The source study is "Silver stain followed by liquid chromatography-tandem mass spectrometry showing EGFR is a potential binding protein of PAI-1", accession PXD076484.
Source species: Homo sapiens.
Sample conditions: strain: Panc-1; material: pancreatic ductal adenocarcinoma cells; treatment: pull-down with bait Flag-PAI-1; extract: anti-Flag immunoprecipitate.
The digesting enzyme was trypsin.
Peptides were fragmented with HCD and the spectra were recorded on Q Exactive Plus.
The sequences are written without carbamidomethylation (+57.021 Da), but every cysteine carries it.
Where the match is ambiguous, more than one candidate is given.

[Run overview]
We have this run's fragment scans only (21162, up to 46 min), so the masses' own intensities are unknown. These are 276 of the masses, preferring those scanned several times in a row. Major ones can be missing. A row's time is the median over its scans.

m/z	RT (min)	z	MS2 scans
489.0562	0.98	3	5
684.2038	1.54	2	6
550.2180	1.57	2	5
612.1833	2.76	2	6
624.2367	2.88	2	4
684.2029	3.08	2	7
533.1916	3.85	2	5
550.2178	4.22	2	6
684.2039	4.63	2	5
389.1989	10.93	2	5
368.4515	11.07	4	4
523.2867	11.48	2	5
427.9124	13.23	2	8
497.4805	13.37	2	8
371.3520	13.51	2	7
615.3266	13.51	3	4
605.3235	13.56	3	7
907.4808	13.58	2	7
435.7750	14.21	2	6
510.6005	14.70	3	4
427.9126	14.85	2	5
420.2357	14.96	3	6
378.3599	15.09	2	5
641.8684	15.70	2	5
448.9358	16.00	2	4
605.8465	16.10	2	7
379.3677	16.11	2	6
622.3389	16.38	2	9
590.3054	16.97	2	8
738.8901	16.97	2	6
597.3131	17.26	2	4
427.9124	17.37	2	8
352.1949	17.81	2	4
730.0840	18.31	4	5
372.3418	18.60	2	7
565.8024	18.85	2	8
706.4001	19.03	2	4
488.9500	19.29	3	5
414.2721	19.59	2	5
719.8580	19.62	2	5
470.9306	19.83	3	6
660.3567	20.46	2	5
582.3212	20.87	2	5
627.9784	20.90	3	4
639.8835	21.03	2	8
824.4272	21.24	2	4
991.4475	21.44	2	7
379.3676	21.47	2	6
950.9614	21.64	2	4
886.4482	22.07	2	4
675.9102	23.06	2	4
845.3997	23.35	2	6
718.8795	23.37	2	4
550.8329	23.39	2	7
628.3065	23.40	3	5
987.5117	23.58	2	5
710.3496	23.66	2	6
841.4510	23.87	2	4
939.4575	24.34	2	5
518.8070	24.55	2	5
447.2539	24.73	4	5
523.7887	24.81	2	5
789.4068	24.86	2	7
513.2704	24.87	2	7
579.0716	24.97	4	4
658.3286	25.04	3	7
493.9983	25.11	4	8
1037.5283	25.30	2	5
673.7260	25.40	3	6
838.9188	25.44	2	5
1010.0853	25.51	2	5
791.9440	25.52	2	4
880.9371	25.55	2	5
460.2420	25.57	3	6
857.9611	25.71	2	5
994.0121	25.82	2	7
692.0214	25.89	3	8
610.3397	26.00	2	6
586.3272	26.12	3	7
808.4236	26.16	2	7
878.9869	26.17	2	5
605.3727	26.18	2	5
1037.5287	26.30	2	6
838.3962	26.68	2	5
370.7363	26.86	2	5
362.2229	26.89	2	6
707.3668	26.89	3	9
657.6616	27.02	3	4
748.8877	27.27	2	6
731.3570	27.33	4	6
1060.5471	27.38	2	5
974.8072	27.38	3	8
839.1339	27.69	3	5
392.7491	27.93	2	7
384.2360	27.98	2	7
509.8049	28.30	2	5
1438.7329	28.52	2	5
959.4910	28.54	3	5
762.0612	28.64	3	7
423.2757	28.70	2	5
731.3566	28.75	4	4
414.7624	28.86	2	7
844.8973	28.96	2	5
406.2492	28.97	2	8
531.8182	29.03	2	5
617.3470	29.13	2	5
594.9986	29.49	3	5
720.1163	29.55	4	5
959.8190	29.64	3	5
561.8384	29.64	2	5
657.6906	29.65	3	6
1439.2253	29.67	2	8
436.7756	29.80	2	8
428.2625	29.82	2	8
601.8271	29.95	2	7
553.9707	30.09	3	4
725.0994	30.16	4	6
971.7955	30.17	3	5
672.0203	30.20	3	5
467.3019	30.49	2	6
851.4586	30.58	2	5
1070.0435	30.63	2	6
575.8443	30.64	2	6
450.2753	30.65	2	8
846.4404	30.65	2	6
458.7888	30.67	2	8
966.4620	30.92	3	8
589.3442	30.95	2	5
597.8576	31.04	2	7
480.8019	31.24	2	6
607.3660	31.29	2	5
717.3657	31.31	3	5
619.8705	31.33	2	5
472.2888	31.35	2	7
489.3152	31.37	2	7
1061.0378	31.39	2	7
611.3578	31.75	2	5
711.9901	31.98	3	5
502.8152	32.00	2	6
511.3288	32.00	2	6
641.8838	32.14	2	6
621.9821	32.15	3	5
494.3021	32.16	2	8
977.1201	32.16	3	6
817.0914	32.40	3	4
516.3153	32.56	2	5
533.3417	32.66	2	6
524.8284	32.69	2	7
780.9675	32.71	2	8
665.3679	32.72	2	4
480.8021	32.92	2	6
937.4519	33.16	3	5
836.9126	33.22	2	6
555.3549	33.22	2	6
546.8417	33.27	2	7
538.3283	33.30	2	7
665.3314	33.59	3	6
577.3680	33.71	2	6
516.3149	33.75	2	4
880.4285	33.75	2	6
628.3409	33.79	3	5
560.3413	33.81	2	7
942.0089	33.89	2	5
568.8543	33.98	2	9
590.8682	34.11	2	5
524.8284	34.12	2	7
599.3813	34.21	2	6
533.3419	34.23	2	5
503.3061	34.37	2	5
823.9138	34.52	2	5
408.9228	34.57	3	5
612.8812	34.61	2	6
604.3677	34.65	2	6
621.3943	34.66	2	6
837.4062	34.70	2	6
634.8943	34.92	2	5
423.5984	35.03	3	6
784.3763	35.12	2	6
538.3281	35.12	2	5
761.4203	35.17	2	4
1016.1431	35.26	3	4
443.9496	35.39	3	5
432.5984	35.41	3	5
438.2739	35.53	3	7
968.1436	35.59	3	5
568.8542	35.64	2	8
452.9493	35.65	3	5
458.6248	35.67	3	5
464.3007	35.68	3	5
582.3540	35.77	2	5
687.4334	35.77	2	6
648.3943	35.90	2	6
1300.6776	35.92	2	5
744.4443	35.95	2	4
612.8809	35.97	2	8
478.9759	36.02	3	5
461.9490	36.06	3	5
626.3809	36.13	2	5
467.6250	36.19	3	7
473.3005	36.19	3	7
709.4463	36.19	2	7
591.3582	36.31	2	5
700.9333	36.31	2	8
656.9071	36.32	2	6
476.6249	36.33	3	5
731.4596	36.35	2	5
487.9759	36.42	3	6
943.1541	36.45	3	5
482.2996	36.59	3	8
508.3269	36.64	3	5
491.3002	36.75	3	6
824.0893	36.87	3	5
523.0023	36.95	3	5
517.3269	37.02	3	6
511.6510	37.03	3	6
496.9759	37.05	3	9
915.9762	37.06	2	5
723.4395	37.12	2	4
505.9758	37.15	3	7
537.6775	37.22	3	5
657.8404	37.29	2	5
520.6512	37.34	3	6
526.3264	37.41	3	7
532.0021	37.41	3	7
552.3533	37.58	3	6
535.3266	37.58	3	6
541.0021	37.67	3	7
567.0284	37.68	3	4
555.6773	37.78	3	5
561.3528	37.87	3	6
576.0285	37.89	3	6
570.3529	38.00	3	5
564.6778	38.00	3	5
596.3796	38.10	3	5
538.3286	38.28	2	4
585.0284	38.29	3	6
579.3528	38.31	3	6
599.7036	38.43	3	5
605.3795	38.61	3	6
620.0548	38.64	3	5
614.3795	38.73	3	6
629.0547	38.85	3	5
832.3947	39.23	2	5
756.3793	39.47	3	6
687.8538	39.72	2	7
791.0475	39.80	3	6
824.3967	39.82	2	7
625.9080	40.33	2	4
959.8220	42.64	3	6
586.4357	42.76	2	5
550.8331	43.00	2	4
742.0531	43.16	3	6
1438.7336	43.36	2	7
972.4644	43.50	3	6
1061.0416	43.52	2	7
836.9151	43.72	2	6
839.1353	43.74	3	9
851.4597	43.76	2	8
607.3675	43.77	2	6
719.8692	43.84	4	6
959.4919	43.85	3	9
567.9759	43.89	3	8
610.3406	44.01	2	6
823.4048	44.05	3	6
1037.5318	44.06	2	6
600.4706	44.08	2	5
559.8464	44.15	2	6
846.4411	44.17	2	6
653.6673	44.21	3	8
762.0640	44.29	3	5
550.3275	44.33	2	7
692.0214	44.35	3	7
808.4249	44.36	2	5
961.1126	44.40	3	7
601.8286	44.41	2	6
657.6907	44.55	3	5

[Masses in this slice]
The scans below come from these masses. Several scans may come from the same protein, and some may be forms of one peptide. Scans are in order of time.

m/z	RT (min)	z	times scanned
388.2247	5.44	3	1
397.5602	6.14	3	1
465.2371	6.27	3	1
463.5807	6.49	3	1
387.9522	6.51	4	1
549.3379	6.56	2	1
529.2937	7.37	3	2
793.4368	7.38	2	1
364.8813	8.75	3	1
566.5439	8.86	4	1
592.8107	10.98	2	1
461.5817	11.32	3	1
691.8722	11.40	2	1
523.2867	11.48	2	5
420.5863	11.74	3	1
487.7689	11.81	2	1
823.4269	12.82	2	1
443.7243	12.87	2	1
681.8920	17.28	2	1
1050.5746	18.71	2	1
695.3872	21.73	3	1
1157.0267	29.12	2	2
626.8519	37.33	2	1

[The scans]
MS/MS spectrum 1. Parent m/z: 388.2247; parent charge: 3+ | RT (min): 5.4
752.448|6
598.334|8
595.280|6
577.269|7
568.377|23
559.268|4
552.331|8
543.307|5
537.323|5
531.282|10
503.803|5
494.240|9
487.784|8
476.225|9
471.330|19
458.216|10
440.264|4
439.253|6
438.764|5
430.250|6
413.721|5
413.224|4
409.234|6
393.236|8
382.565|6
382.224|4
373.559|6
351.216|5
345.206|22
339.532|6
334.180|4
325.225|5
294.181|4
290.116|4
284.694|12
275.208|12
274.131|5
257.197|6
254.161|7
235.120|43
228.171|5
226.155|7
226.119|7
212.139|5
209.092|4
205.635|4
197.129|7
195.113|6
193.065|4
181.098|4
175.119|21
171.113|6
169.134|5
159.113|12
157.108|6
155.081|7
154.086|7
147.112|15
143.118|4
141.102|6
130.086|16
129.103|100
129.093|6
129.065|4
Fragment assignments:
- y1-H2O, 129.103
- y1-NH3, 130.086
- y1, 147.112
- b2, 235.120
- y2-H2O, 257.197
- y2, 275.208
- y5^2, 284.694
- internal PPV, 294.181
- internal PVK, 325.225
- parent-H2O^3, 382.224
- y4, 471.330
- b5-H2O, 476.225
- b5, 494.240
- y5, 568.377
- b6-H2O, 577.269
- b6, 595.280
Potential peptides:
- HPTGTTPPVKK	99%
Protein: Paired amphipathic helix protein Sin3a (SIN3A, Q96ST3)

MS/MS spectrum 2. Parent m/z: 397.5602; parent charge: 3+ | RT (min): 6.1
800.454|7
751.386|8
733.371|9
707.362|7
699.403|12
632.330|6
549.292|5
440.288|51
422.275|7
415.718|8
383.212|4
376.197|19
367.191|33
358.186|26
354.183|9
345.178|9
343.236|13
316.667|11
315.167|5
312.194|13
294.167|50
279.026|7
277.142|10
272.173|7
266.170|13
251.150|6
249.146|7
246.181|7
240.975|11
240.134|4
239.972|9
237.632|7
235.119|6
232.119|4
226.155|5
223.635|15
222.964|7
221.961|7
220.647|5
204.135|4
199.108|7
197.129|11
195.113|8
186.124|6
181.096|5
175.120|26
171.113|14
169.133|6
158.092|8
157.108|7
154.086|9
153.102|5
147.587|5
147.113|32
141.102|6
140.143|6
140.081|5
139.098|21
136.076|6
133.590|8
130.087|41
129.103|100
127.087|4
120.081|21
Fragment assignments:
- y1-H2O, 129.103
- y1-NH3, 130.087
- y1, 147.113
- b2^2, 147.587
- internal PV-CO, 169.133
- internal PT-CO, 171.113
- internal PT-H2O, 181.096
- internal PP, 195.113
- internal PV, 197.129
- internal PT, 199.108
- y4^2, 220.647
- internal HP, 235.119
- b4-H2O^2, 237.632
- y2, 246.181
- a2, 266.170
- b2-NH3, 277.142
- b2, 294.167
- b6-H2O^2, 316.667
- y3, 343.236
- b7-H2O^2, 367.191
- b7^2, 376.197
- b8-H2O^2, 415.718
- y4-H2O, 422.275
- y4, 440.288
- b5, 549.292
- b6-H2O, 632.330
- y7, 699.403
- b7-H2O, 733.371
- b7, 751.386
- y8, 800.454
Potential peptides:
- RHPTGTTPPVK	99%
Protein: Paired amphipathic helix protein Sin3a (SIN3A, Q96ST3)

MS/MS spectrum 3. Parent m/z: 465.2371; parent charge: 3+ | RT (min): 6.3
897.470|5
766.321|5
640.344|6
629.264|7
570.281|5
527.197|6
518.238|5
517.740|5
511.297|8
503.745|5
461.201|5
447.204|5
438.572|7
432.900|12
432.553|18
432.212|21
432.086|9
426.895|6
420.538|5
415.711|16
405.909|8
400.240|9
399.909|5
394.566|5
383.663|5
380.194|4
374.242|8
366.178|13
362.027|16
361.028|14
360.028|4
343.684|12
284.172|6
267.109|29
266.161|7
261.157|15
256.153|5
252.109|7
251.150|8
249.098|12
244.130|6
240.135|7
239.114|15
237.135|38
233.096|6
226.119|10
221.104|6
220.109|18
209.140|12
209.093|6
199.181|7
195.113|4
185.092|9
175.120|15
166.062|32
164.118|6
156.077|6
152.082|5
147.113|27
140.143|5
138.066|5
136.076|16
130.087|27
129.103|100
Fragment assignments:
- y1-H2O, 129.103
- y1-NH3, 130.087
- y1, 147.113
- a2, 209.140
- b2, 237.135
- y2-NH3, 244.130
- y4^2, 256.153
- y2, 261.157
- b3, 366.178
- y3, 374.242
- internal EHL, 380.194
- y10^3, 432.212
- y4, 511.297
- internal HEME, 527.197
- y9-H2O^2, 570.281
- y5, 640.344
- y7, 897.470
Potential peptides:
- VHEMEKEHLNK	99%
Protein: Kinesin-1 heavy chain (KIF5B, P33176)

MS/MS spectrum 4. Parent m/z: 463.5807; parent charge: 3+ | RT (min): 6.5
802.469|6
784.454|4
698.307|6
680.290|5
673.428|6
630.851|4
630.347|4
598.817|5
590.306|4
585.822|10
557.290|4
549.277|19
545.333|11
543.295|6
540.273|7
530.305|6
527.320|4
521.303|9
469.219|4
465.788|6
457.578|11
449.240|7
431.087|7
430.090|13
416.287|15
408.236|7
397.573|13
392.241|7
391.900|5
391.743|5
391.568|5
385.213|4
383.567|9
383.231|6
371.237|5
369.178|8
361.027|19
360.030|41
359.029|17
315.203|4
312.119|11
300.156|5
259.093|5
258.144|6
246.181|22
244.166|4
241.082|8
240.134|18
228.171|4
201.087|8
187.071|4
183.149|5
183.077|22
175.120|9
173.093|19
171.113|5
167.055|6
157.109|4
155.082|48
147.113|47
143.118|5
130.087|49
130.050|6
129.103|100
Fragment assignments:
- y1-H2O, 129.103
- y1-NH3, 130.087
- y1, 147.113
- a2, 173.093
- b2-H2O, 183.077
- b2, 201.087
- y2-H2O, 228.171
- y2, 246.181
- internal EGI, 300.156
- b3-H2O, 312.119
- y4, 416.287
- parent-H2O^3, 457.578
- y8^2, 465.788
- y9-H2O^2, 521.303
- y5-H2O, 527.320
- y9^2, 530.305
- y5, 545.333
- y10-H2O^2, 585.822
- y11^2, 630.347
- y11^2 M+1, 630.851
- y6, 673.428
- b6-H2O, 698.307
- y7-H2O, 784.454
- y7, 802.469
Potential peptides:
- EAEEKEKEGIVK	99%
Protein: FACT complex subunit SPT16 (SUPT16H, Q9Y5B9)

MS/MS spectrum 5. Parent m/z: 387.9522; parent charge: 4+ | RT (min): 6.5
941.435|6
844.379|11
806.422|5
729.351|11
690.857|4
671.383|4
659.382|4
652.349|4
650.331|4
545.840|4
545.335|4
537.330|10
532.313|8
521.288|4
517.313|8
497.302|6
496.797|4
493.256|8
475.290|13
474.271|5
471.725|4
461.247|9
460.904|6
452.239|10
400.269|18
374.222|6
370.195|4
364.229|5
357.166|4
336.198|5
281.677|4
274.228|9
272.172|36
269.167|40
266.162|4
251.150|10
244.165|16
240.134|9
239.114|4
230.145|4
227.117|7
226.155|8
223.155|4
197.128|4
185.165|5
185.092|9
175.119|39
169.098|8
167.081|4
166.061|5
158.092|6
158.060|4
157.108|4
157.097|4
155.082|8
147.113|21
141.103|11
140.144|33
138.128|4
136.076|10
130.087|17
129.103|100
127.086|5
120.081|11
Fragment assignments:
- a2, 141.103
- y1-H2O, 157.108
- y1-NH3, 158.092
- b2, 169.098
- y1, 175.119
- y4^2, 269.167
- y2, 272.172
- y12^4, 370.195
- y6-H2O^2, 374.222
- y3, 400.269
- y11^3, 460.904
- y12^3, 493.256
- y4, 537.330
- y5, 652.349
- y11^2, 690.857
Potential peptides:
- APDNRETLDHKPR	99%
Protein: Dolichyl-diphosphooligosaccharide--protein glycosyltransferase subunit STT3B (STT3B, Q8TCJ2)

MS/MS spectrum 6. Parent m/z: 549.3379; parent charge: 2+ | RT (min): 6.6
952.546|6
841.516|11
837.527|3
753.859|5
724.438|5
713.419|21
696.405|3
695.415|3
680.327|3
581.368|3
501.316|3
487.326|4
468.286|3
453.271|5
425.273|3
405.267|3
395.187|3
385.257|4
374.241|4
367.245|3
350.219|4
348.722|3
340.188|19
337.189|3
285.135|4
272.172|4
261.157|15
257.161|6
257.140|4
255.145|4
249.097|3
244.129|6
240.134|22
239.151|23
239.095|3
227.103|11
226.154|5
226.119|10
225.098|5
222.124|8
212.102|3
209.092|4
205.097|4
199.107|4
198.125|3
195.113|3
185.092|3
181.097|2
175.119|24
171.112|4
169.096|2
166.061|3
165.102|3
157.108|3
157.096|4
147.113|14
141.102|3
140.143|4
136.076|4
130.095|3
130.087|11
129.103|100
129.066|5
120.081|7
Fragment assignments:
- y1-H2O, 129.103
- y1-NH3, 130.087
- y1, 147.113
- b2-H2O, 239.151
- b2-NH3, 240.134
- y2-NH3, 244.129
- b2, 257.161
- y2, 261.157
- internal PEL, 340.188
- b3-H2O, 367.245
- y3, 374.241
- b3, 385.257
- internal PELL, 453.271
- internal KPEL, 468.286
- y4, 487.326
- y6-H2O, 695.415
- y6, 713.419
- b6, 724.438
- b7, 837.527
- y7, 841.516
- y8-NH3, 952.546
Potential peptides:
- KQKPELLNK	99%
Protein: FACT complex subunit SPT16 (SUPT16H, Q9Y5B9)

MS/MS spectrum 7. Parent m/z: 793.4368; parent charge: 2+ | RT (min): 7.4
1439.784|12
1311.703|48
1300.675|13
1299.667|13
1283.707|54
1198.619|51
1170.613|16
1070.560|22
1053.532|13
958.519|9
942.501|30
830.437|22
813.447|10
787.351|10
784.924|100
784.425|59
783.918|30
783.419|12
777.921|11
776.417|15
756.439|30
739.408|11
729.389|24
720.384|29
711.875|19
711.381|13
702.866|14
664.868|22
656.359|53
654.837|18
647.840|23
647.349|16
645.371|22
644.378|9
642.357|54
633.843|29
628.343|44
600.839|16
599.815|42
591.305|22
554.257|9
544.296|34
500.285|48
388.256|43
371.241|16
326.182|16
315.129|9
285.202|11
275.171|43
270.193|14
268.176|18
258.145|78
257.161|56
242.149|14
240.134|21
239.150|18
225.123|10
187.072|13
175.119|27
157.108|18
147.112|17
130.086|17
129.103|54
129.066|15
Fragment assignments:
- y1-H2O, 129.103
- y1-NH3, 130.086
- y1, 147.112
- internal GE, 187.072
- internal QI, 242.149
- y2-H2O, 257.161
- y2-NH3, 258.145
- b2, 270.193
- y2, 275.171
- internal GEQ, 315.129
- b3, 371.241
- y3, 388.256
- b4, 500.285
- b10-NH3^2, 591.305
- b10^2, 599.815
- b5, 628.343
- y5, 644.378
- b11-H2O^2, 647.349
- b11-NH3^2, 647.840
- b11^2, 656.359
- b12-H2O^2, 711.381
- b12-NH3^2, 711.875
- b12^2, 720.384
- b6-NH3, 739.408
- b6, 756.439
- parent-H2O^2, 784.425
- parent-NH3^2, 784.924
- y7, 830.437
- b8, 942.501
- b9-NH3, 1053.532
- b9, 1070.560
- b10, 1198.619
- a11, 1283.707
- y11-NH3, 1299.667
- y11-NH3 M+1, 1300.675
- b11, 1311.703
Potential peptides:
- RLTEQKGEQQIQK	99%
Protein: FACT complex subunit SPT16 (SUPT16H, Q9Y5B9)

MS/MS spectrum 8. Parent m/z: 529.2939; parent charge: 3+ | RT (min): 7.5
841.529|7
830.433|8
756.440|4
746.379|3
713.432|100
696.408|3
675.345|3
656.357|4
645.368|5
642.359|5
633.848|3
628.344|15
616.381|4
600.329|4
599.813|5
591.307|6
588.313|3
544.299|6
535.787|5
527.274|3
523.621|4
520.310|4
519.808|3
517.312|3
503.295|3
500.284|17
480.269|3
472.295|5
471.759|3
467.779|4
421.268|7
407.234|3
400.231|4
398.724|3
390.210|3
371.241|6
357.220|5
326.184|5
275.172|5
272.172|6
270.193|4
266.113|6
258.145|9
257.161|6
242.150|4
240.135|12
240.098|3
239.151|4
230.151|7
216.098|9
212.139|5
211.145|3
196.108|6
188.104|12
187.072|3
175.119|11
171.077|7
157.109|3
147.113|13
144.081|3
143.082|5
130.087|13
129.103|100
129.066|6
The same neutral mass as scan 7, in a different charge state and at about the same time. Recurring here: scan 7's b4, b5, b6, b10^2, b11^2, y1, y2 and y7.
Fragment assignments:
- y1-H2O, 129.103
- y1-NH3, 130.087
- y1, 147.113
- y2-H2O, 257.161
- y2-NH3, 258.145
- b2, 270.193
- y2, 275.172
- b3, 371.241
- b7-NH3^2, 398.724
- b7^2, 407.234
- b8^2, 471.759
- b4, 500.284
- parent-NH3^3, 523.621
- b9-NH3^2, 527.274
- b9^2, 535.787
- b10-NH3^2, 591.307
- b10^2, 599.813
- b5, 628.344
- b11^2, 656.357
- b6, 756.440
- y7, 830.433
Potential peptides:
- RLTEQKGEQQIQK	99%
Protein: FACT complex subunit SPT16 (SUPT16H, Q9Y5B9)
Further peaks fit a co-eluting peptide: NTKPLLQSR, 2+, precursor 528.81. Ions: y1 175.119, b2 216.098, y3 390.210, y4 503.295, y5 616.381, y6 713.432, y7 841.529

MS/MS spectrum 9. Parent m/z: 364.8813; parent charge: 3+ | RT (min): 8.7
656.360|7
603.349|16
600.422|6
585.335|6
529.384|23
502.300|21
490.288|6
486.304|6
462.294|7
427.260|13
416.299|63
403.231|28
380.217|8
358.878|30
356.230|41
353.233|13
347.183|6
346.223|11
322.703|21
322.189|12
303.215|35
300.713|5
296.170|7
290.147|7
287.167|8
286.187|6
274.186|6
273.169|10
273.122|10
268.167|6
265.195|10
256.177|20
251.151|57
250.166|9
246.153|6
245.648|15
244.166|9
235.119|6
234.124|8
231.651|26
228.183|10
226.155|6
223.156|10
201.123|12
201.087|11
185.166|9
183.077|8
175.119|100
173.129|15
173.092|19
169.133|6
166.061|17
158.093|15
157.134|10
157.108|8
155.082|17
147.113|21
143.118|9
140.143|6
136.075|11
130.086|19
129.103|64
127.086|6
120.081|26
Fragment assignments:
- y1-H2O, 157.108
- y1-NH3, 158.093
- y1, 175.119
- a2, 228.183
- b4^2, 245.648
- b2, 256.177
- y2-NH3, 273.122
- b5-H2O^2, 287.167
- y2, 290.147
- b5^2, 296.170
- b3, 353.233
- parent-H2O^3, 358.878
- y3, 403.231
- a4, 462.294
- b4, 490.288
- y4, 502.300
- y5-H2O, 585.335
- y5, 603.349
Potential peptides:
- RVPHTVLDR	99%
Protein: Centrosomal protein of 70 kDa (CEP70, Q8NHQ1)

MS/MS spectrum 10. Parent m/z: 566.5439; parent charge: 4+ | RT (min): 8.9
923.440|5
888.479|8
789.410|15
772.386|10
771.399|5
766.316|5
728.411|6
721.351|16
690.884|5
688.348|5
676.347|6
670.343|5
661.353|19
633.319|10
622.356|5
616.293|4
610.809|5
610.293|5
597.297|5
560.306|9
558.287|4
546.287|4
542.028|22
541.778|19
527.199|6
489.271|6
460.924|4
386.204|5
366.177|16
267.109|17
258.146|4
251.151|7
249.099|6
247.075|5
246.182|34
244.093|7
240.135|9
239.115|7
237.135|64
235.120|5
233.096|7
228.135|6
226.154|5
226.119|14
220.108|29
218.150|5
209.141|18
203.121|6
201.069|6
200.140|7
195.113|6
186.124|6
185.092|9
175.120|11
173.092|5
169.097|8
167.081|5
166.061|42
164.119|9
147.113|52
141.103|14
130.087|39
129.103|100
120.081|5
Compared with scan 3, this peptide measures about 869.46 Da heavier. Shared peaks include that scan's b2, b3 and y1. Shifted by that mass, divided by the ion's charge: scan 3's y4^2 to 690.884 (y12^2 here).
Fragment assignments:
- y1-H2O, 129.103
- y1-NH3, 130.087
- y1, 147.113
- internal TA, 173.092
- internal LN-CO, 200.140
- a2, 209.141
- internal LN, 228.135
- b2, 237.135
- internal HE-CO, 239.115
- internal EK-H2O, 240.135
- internal NE, 244.093
- y2, 246.182
- internal HE-H2O, 249.099
- internal HL, 251.151
- internal EK, 258.146
- internal HE, 267.109
- b3, 366.177
- y7-H2O^2, 386.204
- y12^3, 460.924
- y4, 489.271
- y18^4, 541.778
- y18^4 M+1, 542.028
- y5, 560.306
- y11^2, 622.356
- y6, 661.353
- y17^3, 676.347
- b11^2, 688.348
- y12^2, 690.884
- y7-H2O, 771.399
- y7-NH3, 772.386
- y7, 789.410
- y8, 888.479
Potential peptides:
- VHEMEKEHLNKVQTANEVK	99%
Protein: Kinesin-1 heavy chain (KIF5B, P33176)

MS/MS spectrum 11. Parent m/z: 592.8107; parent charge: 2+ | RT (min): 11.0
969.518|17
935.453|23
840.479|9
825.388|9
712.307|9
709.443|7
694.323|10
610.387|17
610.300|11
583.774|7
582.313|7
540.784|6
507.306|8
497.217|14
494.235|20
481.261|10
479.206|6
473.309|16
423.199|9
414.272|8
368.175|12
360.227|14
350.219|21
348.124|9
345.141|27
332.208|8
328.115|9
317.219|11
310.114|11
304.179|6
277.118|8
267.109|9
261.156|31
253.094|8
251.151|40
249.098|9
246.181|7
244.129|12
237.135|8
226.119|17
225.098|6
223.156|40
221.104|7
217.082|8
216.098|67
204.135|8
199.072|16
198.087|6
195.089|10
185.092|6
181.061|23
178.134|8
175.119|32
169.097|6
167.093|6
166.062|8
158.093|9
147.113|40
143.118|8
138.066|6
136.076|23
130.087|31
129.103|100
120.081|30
Fragment assignments:
- y1-H2O, 129.103
- y1-NH3, 130.087
- y1, 147.113
- b2-H2O, 198.087
- b2-NH3, 199.072
- b2, 216.098
- y2-NH3, 244.129
- y2, 261.156
- b3-NH3, 328.115
- b3, 345.141
- internal VHL, 350.219
- y3, 360.227
- internal MVH, 368.175
- y4, 473.309
- internal MVHL, 481.261
- internal EMVH, 497.217
- y9-NH3^2, 540.784
- y6, 709.443
- b6, 712.307
- b7, 825.388
- y7, 840.479
- y8, 969.518
Potential peptides:
- SQEMVHLVNK	99%
Protein: CD44 antigen (CD44, P16070)

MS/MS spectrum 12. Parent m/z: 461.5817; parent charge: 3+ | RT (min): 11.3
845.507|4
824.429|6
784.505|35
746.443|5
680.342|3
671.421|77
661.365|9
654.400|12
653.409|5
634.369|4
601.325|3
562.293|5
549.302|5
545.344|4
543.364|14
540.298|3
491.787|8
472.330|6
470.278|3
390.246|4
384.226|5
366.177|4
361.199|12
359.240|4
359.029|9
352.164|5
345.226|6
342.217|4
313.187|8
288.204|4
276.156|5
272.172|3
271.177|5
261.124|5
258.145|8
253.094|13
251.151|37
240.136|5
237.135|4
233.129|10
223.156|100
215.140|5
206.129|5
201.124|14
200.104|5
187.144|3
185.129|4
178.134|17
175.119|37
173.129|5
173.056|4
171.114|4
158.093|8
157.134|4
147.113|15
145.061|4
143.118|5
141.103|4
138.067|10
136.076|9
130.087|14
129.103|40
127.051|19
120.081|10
Fragment assignments:
- y1-H2O, 129.103
- y1-NH3, 130.087
- a2, 145.061
- y1, 147.113
- b2, 173.056
- y4-NH3^2, 237.135
- a3, 258.145
- y2, 276.156
- y8^2, 491.787
- y9-H2O^2, 540.298
- y9^2, 549.302
- y5-NH3, 601.325
- y6, 746.443
- y7, 845.507
Potential peptides:
- GDIDHVKQTLEK	90%
Protein: Leucine-rich PPR motif-containing protein, mitochondrial (LRPPRC, P42704)

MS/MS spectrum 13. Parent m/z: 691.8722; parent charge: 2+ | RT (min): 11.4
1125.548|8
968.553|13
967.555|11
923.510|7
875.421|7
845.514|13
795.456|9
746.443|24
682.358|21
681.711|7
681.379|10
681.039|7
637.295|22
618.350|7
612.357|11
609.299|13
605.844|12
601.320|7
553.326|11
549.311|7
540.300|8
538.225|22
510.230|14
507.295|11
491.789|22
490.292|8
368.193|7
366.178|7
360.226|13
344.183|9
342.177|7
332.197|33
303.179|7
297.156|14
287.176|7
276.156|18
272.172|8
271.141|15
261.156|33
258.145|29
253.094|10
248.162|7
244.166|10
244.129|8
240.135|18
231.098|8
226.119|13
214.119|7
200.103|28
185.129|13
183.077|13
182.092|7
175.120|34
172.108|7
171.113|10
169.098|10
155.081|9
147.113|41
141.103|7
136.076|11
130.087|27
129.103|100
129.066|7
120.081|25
The same neutral mass as scan 12, at another charge and at about the same time. Recurring here: scan 12's y1, y2, y6, y7 and y8^2.
Fragment assignments:
- y1-H2O, 129.103
- y1-NH3, 130.087
- y1, 147.113
- a3, 258.145
- y2, 276.156
- internal TLE, 344.183
- internal IDH, 366.178
- y4, 490.292
- y8^2, 491.789
- a5, 510.230
- b5, 538.225
- y9-H2O^2, 540.300
- y5-NH3, 601.320
- y10^2, 605.844
- a6, 609.299
- y5, 618.350
- b6, 637.295
- y6, 746.443
- y7, 845.514
Potential peptides:
- GDIDHVKQTLEK	99%
Protein: Leucine-rich PPR motif-containing protein, mitochondrial (LRPPRC, P42704)

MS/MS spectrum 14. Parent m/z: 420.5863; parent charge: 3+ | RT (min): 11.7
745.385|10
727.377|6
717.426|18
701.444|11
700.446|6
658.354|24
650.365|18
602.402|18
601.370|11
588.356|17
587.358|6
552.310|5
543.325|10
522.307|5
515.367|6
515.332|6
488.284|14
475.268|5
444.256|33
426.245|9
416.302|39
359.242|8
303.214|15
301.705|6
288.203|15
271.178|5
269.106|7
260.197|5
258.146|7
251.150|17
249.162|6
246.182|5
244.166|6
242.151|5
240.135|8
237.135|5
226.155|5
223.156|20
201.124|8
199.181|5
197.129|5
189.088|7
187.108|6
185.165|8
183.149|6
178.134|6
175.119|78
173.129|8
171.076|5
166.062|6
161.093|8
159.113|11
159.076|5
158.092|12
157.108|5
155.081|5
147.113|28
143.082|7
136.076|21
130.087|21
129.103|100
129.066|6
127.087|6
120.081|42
Fragment assignments:
- b2-NH3^2, 127.087
- y1-H2O, 157.108
- y1-NH3, 158.092
- y1, 175.119
- y5^2, 301.705
- y2, 303.214
- y3, 416.302
- b4-H2O, 426.245
- b4, 444.256
- a5, 515.332
- y4, 515.367
- b5, 543.325
- y5, 602.402
- b6, 658.354
- y6, 717.426
- b7-H2O, 727.377
- b7, 745.385
Potential peptides:
- RLSSVDSVLKR	99%
Protein: Nck-associated protein 1 (NCKAP1, Q9Y2A7)

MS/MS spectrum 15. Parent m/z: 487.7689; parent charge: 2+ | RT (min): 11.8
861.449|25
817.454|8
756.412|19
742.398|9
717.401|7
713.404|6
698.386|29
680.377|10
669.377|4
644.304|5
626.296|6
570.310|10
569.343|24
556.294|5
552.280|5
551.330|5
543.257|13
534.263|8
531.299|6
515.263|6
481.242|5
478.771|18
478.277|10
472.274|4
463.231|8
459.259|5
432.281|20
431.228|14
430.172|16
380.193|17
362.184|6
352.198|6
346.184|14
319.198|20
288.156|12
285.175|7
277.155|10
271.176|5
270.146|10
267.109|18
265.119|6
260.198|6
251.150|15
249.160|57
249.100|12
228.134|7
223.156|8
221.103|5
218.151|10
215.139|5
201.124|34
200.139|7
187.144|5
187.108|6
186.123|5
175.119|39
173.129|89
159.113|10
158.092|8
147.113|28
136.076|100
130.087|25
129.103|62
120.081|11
Fragment assignments:
- y1-H2O, 129.103
- y1-NH3, 130.087
- Imm-Y, 136.076
- y1, 147.113
- internal LT-CO, 187.144
- y2-H2O, 200.139
- y2-NH3, 201.124
- internal LT, 215.139
- y2, 218.151
- internal HL-CO, 223.156
- internal EH-H2O, 249.100
- a2, 249.160
- internal HL, 251.150
- internal EH, 267.109
- b2, 277.155
- y5^2, 285.175
- y3, 319.198
- internal HLT, 352.198
- internal EHL-H2O, 362.184
- internal EHL, 380.193
- internal YEH, 430.172
- y7^2, 431.228
- y4, 432.281
- internal EHLT, 481.242
- a4, 515.263
- b4, 543.257
- y5-H2O, 551.330
- y5, 569.343
- y6-H2O, 680.377
- y6, 698.386
- y7, 861.449
Potential peptides:
- LYEHLTAK	99%
Protein: Leucine-rich PPR motif-containing protein, mitochondrial (LRPPRC, P42704)

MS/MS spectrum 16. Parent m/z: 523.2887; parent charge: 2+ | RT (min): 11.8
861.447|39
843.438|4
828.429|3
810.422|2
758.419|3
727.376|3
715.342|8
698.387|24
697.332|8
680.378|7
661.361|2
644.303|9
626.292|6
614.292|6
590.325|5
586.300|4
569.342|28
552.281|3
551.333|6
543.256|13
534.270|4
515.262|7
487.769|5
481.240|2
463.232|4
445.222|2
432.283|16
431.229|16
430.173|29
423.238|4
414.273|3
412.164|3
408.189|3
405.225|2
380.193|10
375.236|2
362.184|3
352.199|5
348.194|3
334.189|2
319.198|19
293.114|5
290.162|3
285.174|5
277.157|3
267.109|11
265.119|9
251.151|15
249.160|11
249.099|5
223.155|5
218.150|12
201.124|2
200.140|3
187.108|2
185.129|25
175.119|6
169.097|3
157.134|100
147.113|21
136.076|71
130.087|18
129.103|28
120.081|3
Compared with scan 15, the neutral mass is about 71.04 Da heavier. Recurring here: scan 15's y2, y3, y4, y5, y5^2, y6, y7 and y7^2. Shifted by that mass: that scan's b2 to 348.194 (b3 here), b4 to 614.292 (b5 here).
Fragment assignments:
- y1-H2O, 129.103
- y1-NH3, 130.087
- Imm-Y, 136.076
- y1, 147.113
- a2, 157.134
- b2, 185.129
- y2-H2O, 200.140
- y2-NH3, 201.124
- y2, 218.150
- internal HL-CO, 223.155
- internal EH-H2O, 249.099
- internal LY-CO, 249.160
- internal HL, 251.151
- internal YE-CO, 265.119
- internal EH, 267.109
- internal LY, 277.157
- y5^2, 285.174
- internal YE, 293.114
- y3, 319.198
- internal HLT-H2O, 334.189
- b3, 348.194
- internal HLT, 352.199
- internal EHL-H2O, 362.184
- internal EHL, 380.193
- internal YEH-H2O, 412.164
- y4-H2O, 414.273
- internal HLTA, 423.238
- internal YEH, 430.173
- y7^2, 431.229
- y4, 432.283
- internal EHLT, 481.240
- y8^2, 487.769
- internal LYEH, 543.256
- y5-H2O, 551.333
- y5, 569.342
- a5, 586.300
- b5, 614.292
- y6-H2O, 680.378
- y6, 698.387
- b6, 727.376
- b7-H2O, 810.422
- b7, 828.429
- y7-H2O, 843.438
- y7, 861.447
Potential peptides:
- ALYEHLTAK	99%
Protein: Leucine-rich PPR motif-containing protein, mitochondrial (LRPPRC, P42704)

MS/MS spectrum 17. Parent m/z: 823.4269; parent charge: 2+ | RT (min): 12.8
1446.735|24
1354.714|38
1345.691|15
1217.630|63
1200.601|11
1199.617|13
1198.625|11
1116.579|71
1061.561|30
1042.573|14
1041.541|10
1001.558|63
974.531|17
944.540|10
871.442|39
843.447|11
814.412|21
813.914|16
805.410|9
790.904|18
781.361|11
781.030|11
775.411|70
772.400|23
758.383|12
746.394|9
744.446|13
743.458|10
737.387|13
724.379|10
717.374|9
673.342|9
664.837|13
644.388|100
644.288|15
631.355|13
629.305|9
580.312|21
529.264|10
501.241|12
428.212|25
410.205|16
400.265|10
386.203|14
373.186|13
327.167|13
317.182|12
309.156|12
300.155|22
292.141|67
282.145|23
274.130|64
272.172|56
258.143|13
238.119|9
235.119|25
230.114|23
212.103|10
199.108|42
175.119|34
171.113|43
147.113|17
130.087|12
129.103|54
Fragment assignments:
- y1-H2O, 129.103
- y1-NH3, 130.087
- y1, 147.113
- y2-NH3, 258.143
- b3-H2O, 274.130
- b3, 292.141
- internal PFQ, 373.186
- y3-NH3, 386.203
- internal PSQGPI, 580.312
- internal PFQQQ, 629.305
- y13-H2O^2, 737.387
- y13^2, 746.394
- y6-NH3, 758.383
- y6, 775.411
- a9, 843.447
- b9, 871.442
- y9, 1042.573
- y12, 1354.714
Potential peptides:
- GPHPSQGPIPFQQQK	90%
Protein: pre-mRNA 3' end processing protein WDR33 (WDR33, Q9C0J8)

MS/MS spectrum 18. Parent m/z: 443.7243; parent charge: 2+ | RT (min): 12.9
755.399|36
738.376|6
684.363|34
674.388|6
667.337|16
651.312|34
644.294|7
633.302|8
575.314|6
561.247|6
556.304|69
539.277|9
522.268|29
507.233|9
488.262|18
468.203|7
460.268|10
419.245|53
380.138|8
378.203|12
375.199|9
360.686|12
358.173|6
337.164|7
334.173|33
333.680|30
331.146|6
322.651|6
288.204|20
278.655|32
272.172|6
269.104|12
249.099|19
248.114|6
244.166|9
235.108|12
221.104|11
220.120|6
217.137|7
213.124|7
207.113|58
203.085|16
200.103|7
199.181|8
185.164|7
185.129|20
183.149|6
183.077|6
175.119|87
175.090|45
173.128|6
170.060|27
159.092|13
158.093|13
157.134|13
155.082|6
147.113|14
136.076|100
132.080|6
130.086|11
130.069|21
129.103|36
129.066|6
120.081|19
Fragment assignments:
- y1-NH3, 158.093
- y1, 175.119
- b2, 269.104
- y6^2, 378.203
- b3-NH3, 380.138
- y3, 419.245
- b4, 468.203
- y6-NH3, 738.376
- y6, 755.399
Potential peptides:
- MHQAIMR	95%
Protein: DNA-binding protein SMUBP-2 (IGHMBP2, P38935)

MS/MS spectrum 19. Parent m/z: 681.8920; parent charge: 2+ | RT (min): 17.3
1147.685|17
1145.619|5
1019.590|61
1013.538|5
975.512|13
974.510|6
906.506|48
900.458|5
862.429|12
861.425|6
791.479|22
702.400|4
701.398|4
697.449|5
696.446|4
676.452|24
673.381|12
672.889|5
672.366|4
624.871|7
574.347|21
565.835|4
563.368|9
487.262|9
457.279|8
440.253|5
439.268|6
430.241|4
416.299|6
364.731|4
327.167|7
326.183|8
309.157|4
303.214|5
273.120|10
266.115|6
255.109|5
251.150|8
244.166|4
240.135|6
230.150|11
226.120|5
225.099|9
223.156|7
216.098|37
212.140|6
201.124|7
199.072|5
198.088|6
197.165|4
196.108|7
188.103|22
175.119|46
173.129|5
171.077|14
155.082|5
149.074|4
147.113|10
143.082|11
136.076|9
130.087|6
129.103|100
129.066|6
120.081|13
Fragment assignments:
- Imm-F, 120.081
- y1, 175.119
- a2, 188.103
- b2-H2O, 198.088
- b2-NH3, 199.072
- internal TK-H2O, 212.140
- b2, 216.098
- internal TK, 230.150
- y2, 303.214
- b3-H2O, 326.183
- b3-NH3, 327.167
- y3, 416.299
- b4-H2O, 439.268
- b4-NH3, 440.253
- b4, 457.279
- y4, 563.368
- y9-NH3^2, 565.835
- y9^2, 574.347
- y10^2, 624.871
- parent-H2O^2, 672.889
- parent-NH3^2, 673.381
- y5, 676.452
- y6, 791.479
- y7, 906.506
- y8, 1019.590
- y9, 1147.685
Potential peptides:
- NTKLDDLFLKR	99%
Protein: Leucine-rich PPR motif-containing protein, mitochondrial (LRPPRC, P42704)
Further peaks fit a co-eluting peptide: NTGIICTIGPASR, 2+, precursor 680.36. Ions: b3 273.120, y4 430.241, y5 487.262, y7 701.398, y8 861.425, y9 974.510

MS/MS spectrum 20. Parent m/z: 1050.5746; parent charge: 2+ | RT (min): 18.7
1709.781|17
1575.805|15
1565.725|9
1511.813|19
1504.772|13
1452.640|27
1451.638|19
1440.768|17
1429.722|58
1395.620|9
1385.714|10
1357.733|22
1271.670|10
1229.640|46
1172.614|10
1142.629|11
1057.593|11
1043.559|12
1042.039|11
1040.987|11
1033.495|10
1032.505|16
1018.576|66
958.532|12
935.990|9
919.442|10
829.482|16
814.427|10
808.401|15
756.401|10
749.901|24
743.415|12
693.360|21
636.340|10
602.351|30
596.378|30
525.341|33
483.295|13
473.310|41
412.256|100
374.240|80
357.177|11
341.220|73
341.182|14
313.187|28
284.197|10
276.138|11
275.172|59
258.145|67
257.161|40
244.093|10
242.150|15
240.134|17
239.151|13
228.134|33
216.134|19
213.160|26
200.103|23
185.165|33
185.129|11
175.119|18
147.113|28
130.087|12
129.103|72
Fragment assignments:
- y1-H2O, 129.103
- y1-NH3, 130.087
- y1, 147.113
- internal AL, 185.129
- a2, 185.165
- internal QA, 200.103
- b2, 213.160
- internal NI, 228.134
- internal IQ, 242.150
- internal EN, 244.093
- y2-H2O, 257.161
- y2-NH3, 258.145
- y2, 275.172
- internal M[Oxidation]K, 276.138
- internal IQA, 313.187
- b3, 341.220
- internal ENI, 357.177
- y3, 374.240
- b4, 412.256
- y4, 473.310
- b5, 525.341
- b6, 596.378
- y5, 602.351
- b12^2, 636.340
- b13^2, 693.360
- b7, 743.415
- b14^2, 749.901
- b15^2, 814.427
- y7, 829.482
- y17-NH3^2, 935.990
- y8, 958.532
- parent-CH4SO^2, 1018.576
- b10, 1043.559
- y9, 1057.593
- b11, 1142.629
- y10, 1172.614
- y11, 1229.640
- b12, 1271.670
- y12, 1357.733
- b13, 1385.714
- y13-CH4SO, 1440.768
- y13, 1504.772
- y14-CH4SO, 1511.813
- y14, 1575.805
Potential peptides:
- VIQALAM[Oxidation]KGDVENIEVVQK	99%
Protein: Leucine-rich PPR motif-containing protein, mitochondrial (LRPPRC, P42704)

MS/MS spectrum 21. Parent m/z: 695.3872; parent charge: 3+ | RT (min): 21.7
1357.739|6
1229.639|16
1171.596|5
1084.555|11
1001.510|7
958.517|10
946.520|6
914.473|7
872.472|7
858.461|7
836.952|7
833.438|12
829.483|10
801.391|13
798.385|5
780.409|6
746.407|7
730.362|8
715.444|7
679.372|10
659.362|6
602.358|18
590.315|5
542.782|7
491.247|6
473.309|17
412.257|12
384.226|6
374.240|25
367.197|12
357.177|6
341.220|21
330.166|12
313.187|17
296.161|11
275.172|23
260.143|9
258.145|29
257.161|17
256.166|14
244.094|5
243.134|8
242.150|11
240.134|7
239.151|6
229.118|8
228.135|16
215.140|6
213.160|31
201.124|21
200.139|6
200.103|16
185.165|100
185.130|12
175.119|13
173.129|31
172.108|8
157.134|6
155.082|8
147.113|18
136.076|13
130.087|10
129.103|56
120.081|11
Compared with scan 20, the neutral mass is about 15.99 Da lighter. Shared peaks include that scan's y2, y3, y4, y5, y7, y8, y11 and y12.
Fragment assignments:
- y1-H2O, 129.103
- y1-NH3, 130.087
- y1, 147.113
- internal AL-CO, 157.134
- internal QA-CO, 172.108
- internal AL, 185.130
- a2, 185.165
- internal QA, 200.103
- internal NI-CO, 200.139
- internal VE-CO, 201.124
- b2, 213.160
- internal IE-CO, 215.140
- internal NI, 228.135
- internal VE, 229.118
- internal IQ, 242.150
- internal IE, 243.134
- internal EN, 244.094
- internal ALA, 256.166
- y2-H2O, 257.161
- y2-NH3, 258.145
- internal MK, 260.143
- y2, 275.172
- internal IQA, 313.187
- b3, 341.220
- internal ENI, 357.177
- y3, 374.240
- internal QALA, 384.226
- b4, 412.257
- y4, 473.309
- y5, 602.358
- y12^2, 679.372
- y14^2, 780.409
- y7, 829.483
- y15^2, 836.952
- y16^2, 872.472
- y8, 958.517
- y11, 1229.639
- y12, 1357.739
Potential peptides:
- VIQALAMKGDVENIEVVQK	99%
Protein: Leucine-rich PPR motif-containing protein, mitochondrial (LRPPRC, P42704)

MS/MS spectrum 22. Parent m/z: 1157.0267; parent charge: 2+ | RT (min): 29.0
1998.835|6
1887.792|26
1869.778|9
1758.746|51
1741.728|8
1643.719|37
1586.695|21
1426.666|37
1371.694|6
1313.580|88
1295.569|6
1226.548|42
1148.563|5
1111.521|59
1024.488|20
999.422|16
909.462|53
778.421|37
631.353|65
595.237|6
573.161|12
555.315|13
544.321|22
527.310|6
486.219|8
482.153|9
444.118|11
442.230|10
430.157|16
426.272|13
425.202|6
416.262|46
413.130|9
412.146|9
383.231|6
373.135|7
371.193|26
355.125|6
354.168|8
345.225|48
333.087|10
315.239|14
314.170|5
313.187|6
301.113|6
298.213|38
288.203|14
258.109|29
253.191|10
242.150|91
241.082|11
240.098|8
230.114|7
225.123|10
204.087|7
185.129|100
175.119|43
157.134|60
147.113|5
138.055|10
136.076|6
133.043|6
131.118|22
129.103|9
Fragment assignments:
- Imm-C(cam), 133.043
- a2, 157.134
- y1, 175.119
- b2, 185.129
- internal QE-CO, 230.114
- internal QE-H2O, 240.098
- internal LQ, 242.150
- internal QE, 258.109
- y2, 288.203
- b3, 298.213
- internal N[Deamidated]GC, 333.087
- y3, 345.225
- internal QEN[Deamidated]-H2O, 355.125
- internal LQE, 371.193
- internal QEN[Deamidated], 373.135
- y4, 416.262
- b4, 426.272
- internal QEN[Deamidated]G, 430.157
- internal LQEN[Deamidated], 486.219
- y5, 544.321
- b5, 555.315
- y6, 631.353
- y7, 778.421
- y8, 909.462
- y18-H2O^2, 999.422
- y9, 1024.488
- y10, 1111.521
- y11, 1226.548
- y12-H2O, 1295.569
- y12, 1313.580
- y13, 1426.666
- y14, 1586.695
- y15, 1643.719
- y16-NH3, 1741.728
- y16, 1758.746
- y17-H2O, 1869.778
- y17, 1887.792
- y18-NH3, 1998.835
Potential peptides:
- AILQEN[Deamidated]GCLSDSDMFSQAGLR	99%
Protein: Leucine-rich PPR motif-containing protein, mitochondrial (LRPPRC, P42704)

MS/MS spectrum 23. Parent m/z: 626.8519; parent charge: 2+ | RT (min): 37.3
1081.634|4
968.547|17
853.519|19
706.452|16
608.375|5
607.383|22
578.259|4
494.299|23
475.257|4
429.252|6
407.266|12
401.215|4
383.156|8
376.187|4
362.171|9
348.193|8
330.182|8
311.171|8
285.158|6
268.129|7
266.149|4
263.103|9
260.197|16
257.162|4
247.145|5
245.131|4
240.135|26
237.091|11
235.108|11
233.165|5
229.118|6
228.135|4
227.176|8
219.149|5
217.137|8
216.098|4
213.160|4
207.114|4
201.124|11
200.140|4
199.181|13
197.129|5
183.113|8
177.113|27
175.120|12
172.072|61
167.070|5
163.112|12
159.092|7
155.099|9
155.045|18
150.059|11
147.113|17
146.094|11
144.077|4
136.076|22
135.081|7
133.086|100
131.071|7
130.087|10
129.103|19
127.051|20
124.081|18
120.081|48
Fragment assignments:
- Imm-F, 120.081
- y1-H2O, 129.103
- y1-NH3, 130.087
- a2, 144.077
- y1, 147.113
- b2-NH3, 155.045
- b2, 172.072
- a3, 257.162
- y2, 260.197
- b3-NH3, 268.129
- b3, 285.158
- internal LSF-H2O, 330.182
- internal LSF, 348.193
- internal DFV, 362.171
- internal LDF, 376.187
- b4-NH3, 383.156
- y3, 407.266
- internal LDFV, 475.257
- y4, 494.299
- y5, 607.383
- y6, 706.452
- y7, 853.519
- y8, 968.547
- y9, 1081.634
Potential peptides:
- GNLDFVLSFLK	99%
Protein: Leucine-rich PPR motif-containing protein, mitochondrial (LRPPRC, P42704)

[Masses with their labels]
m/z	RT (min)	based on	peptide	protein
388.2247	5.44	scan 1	HPTGTTPPVKK	SIN3A
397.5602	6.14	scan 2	RHPTGTTPPVK	SIN3A
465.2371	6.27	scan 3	VHEMEKEHLNK	KIF5B
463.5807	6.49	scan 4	EAEEKEKEGIVK	SUPT16H
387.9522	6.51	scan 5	APDNRETLDHKPR	STT3B
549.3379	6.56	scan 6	KQKPELLNK	SUPT16H
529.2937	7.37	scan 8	RLTEQKGEQQIQK	SUPT16H
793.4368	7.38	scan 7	RLTEQKGEQQIQK	SUPT16H
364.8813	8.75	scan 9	RVPHTVLDR	CEP70
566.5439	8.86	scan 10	VHEMEKEHLNKVQTANEVK	KIF5B
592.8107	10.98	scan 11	SQEMVHLVNK	CD44
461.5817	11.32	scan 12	GDIDHVKQTLEK	LRPPRC
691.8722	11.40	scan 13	GDIDHVKQTLEK	LRPPRC
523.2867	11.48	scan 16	ALYEHLTAK	LRPPRC
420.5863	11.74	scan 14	RLSSVDSVLKR	NCKAP1
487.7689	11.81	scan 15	LYEHLTAK	LRPPRC
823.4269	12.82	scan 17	GPHPSQGPIPFQQQK	WDR33
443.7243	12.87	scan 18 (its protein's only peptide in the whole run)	MHQAIMR	IGHMBP2 (rests on one peptide)
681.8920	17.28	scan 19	NTKLDDLFLKR	LRPPRC
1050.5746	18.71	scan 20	VIQALAM[Oxidation]KGDVENIEVVQK	LRPPRC
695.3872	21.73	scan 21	VIQALAMKGDVENIEVVQK	LRPPRC
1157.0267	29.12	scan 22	AILQEN[Deamidated]GCLSDSDMFSQAGLR	LRPPRC
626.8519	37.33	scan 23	GNLDFVLSFLK	LRPPRC

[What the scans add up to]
- Scans 1 and 2: 2 peptides of Paired amphipathic helix protein Sin3a (SIN3A, Q96ST3). These scans cover residues 429-440 of its 1273 residues.
- Scans 3 and 10: 2 peptides of Kinesin-1 heavy chain (KIF5B, P33176). These scans cover residues 680-698 of its 963 residues.
- Scans 4, 6, 7 and 8: 3 peptides of FACT complex subunit SPT16 (SUPT16H, Q9Y5B9). These scans cover residues 335-343, 492-504 and 636-647 of its 1047 residues.
- Scans 12, 13, 15, 16, 19, 20, 21, 22 and 23: 7 peptides of Leucine-rich PPR motif-containing protein, mitochondrial (LRPPRC, P42704). These scans cover residues 281-292, 493-513, 519-529, 1145-1163 and 1339-1358 of its 1394 residues.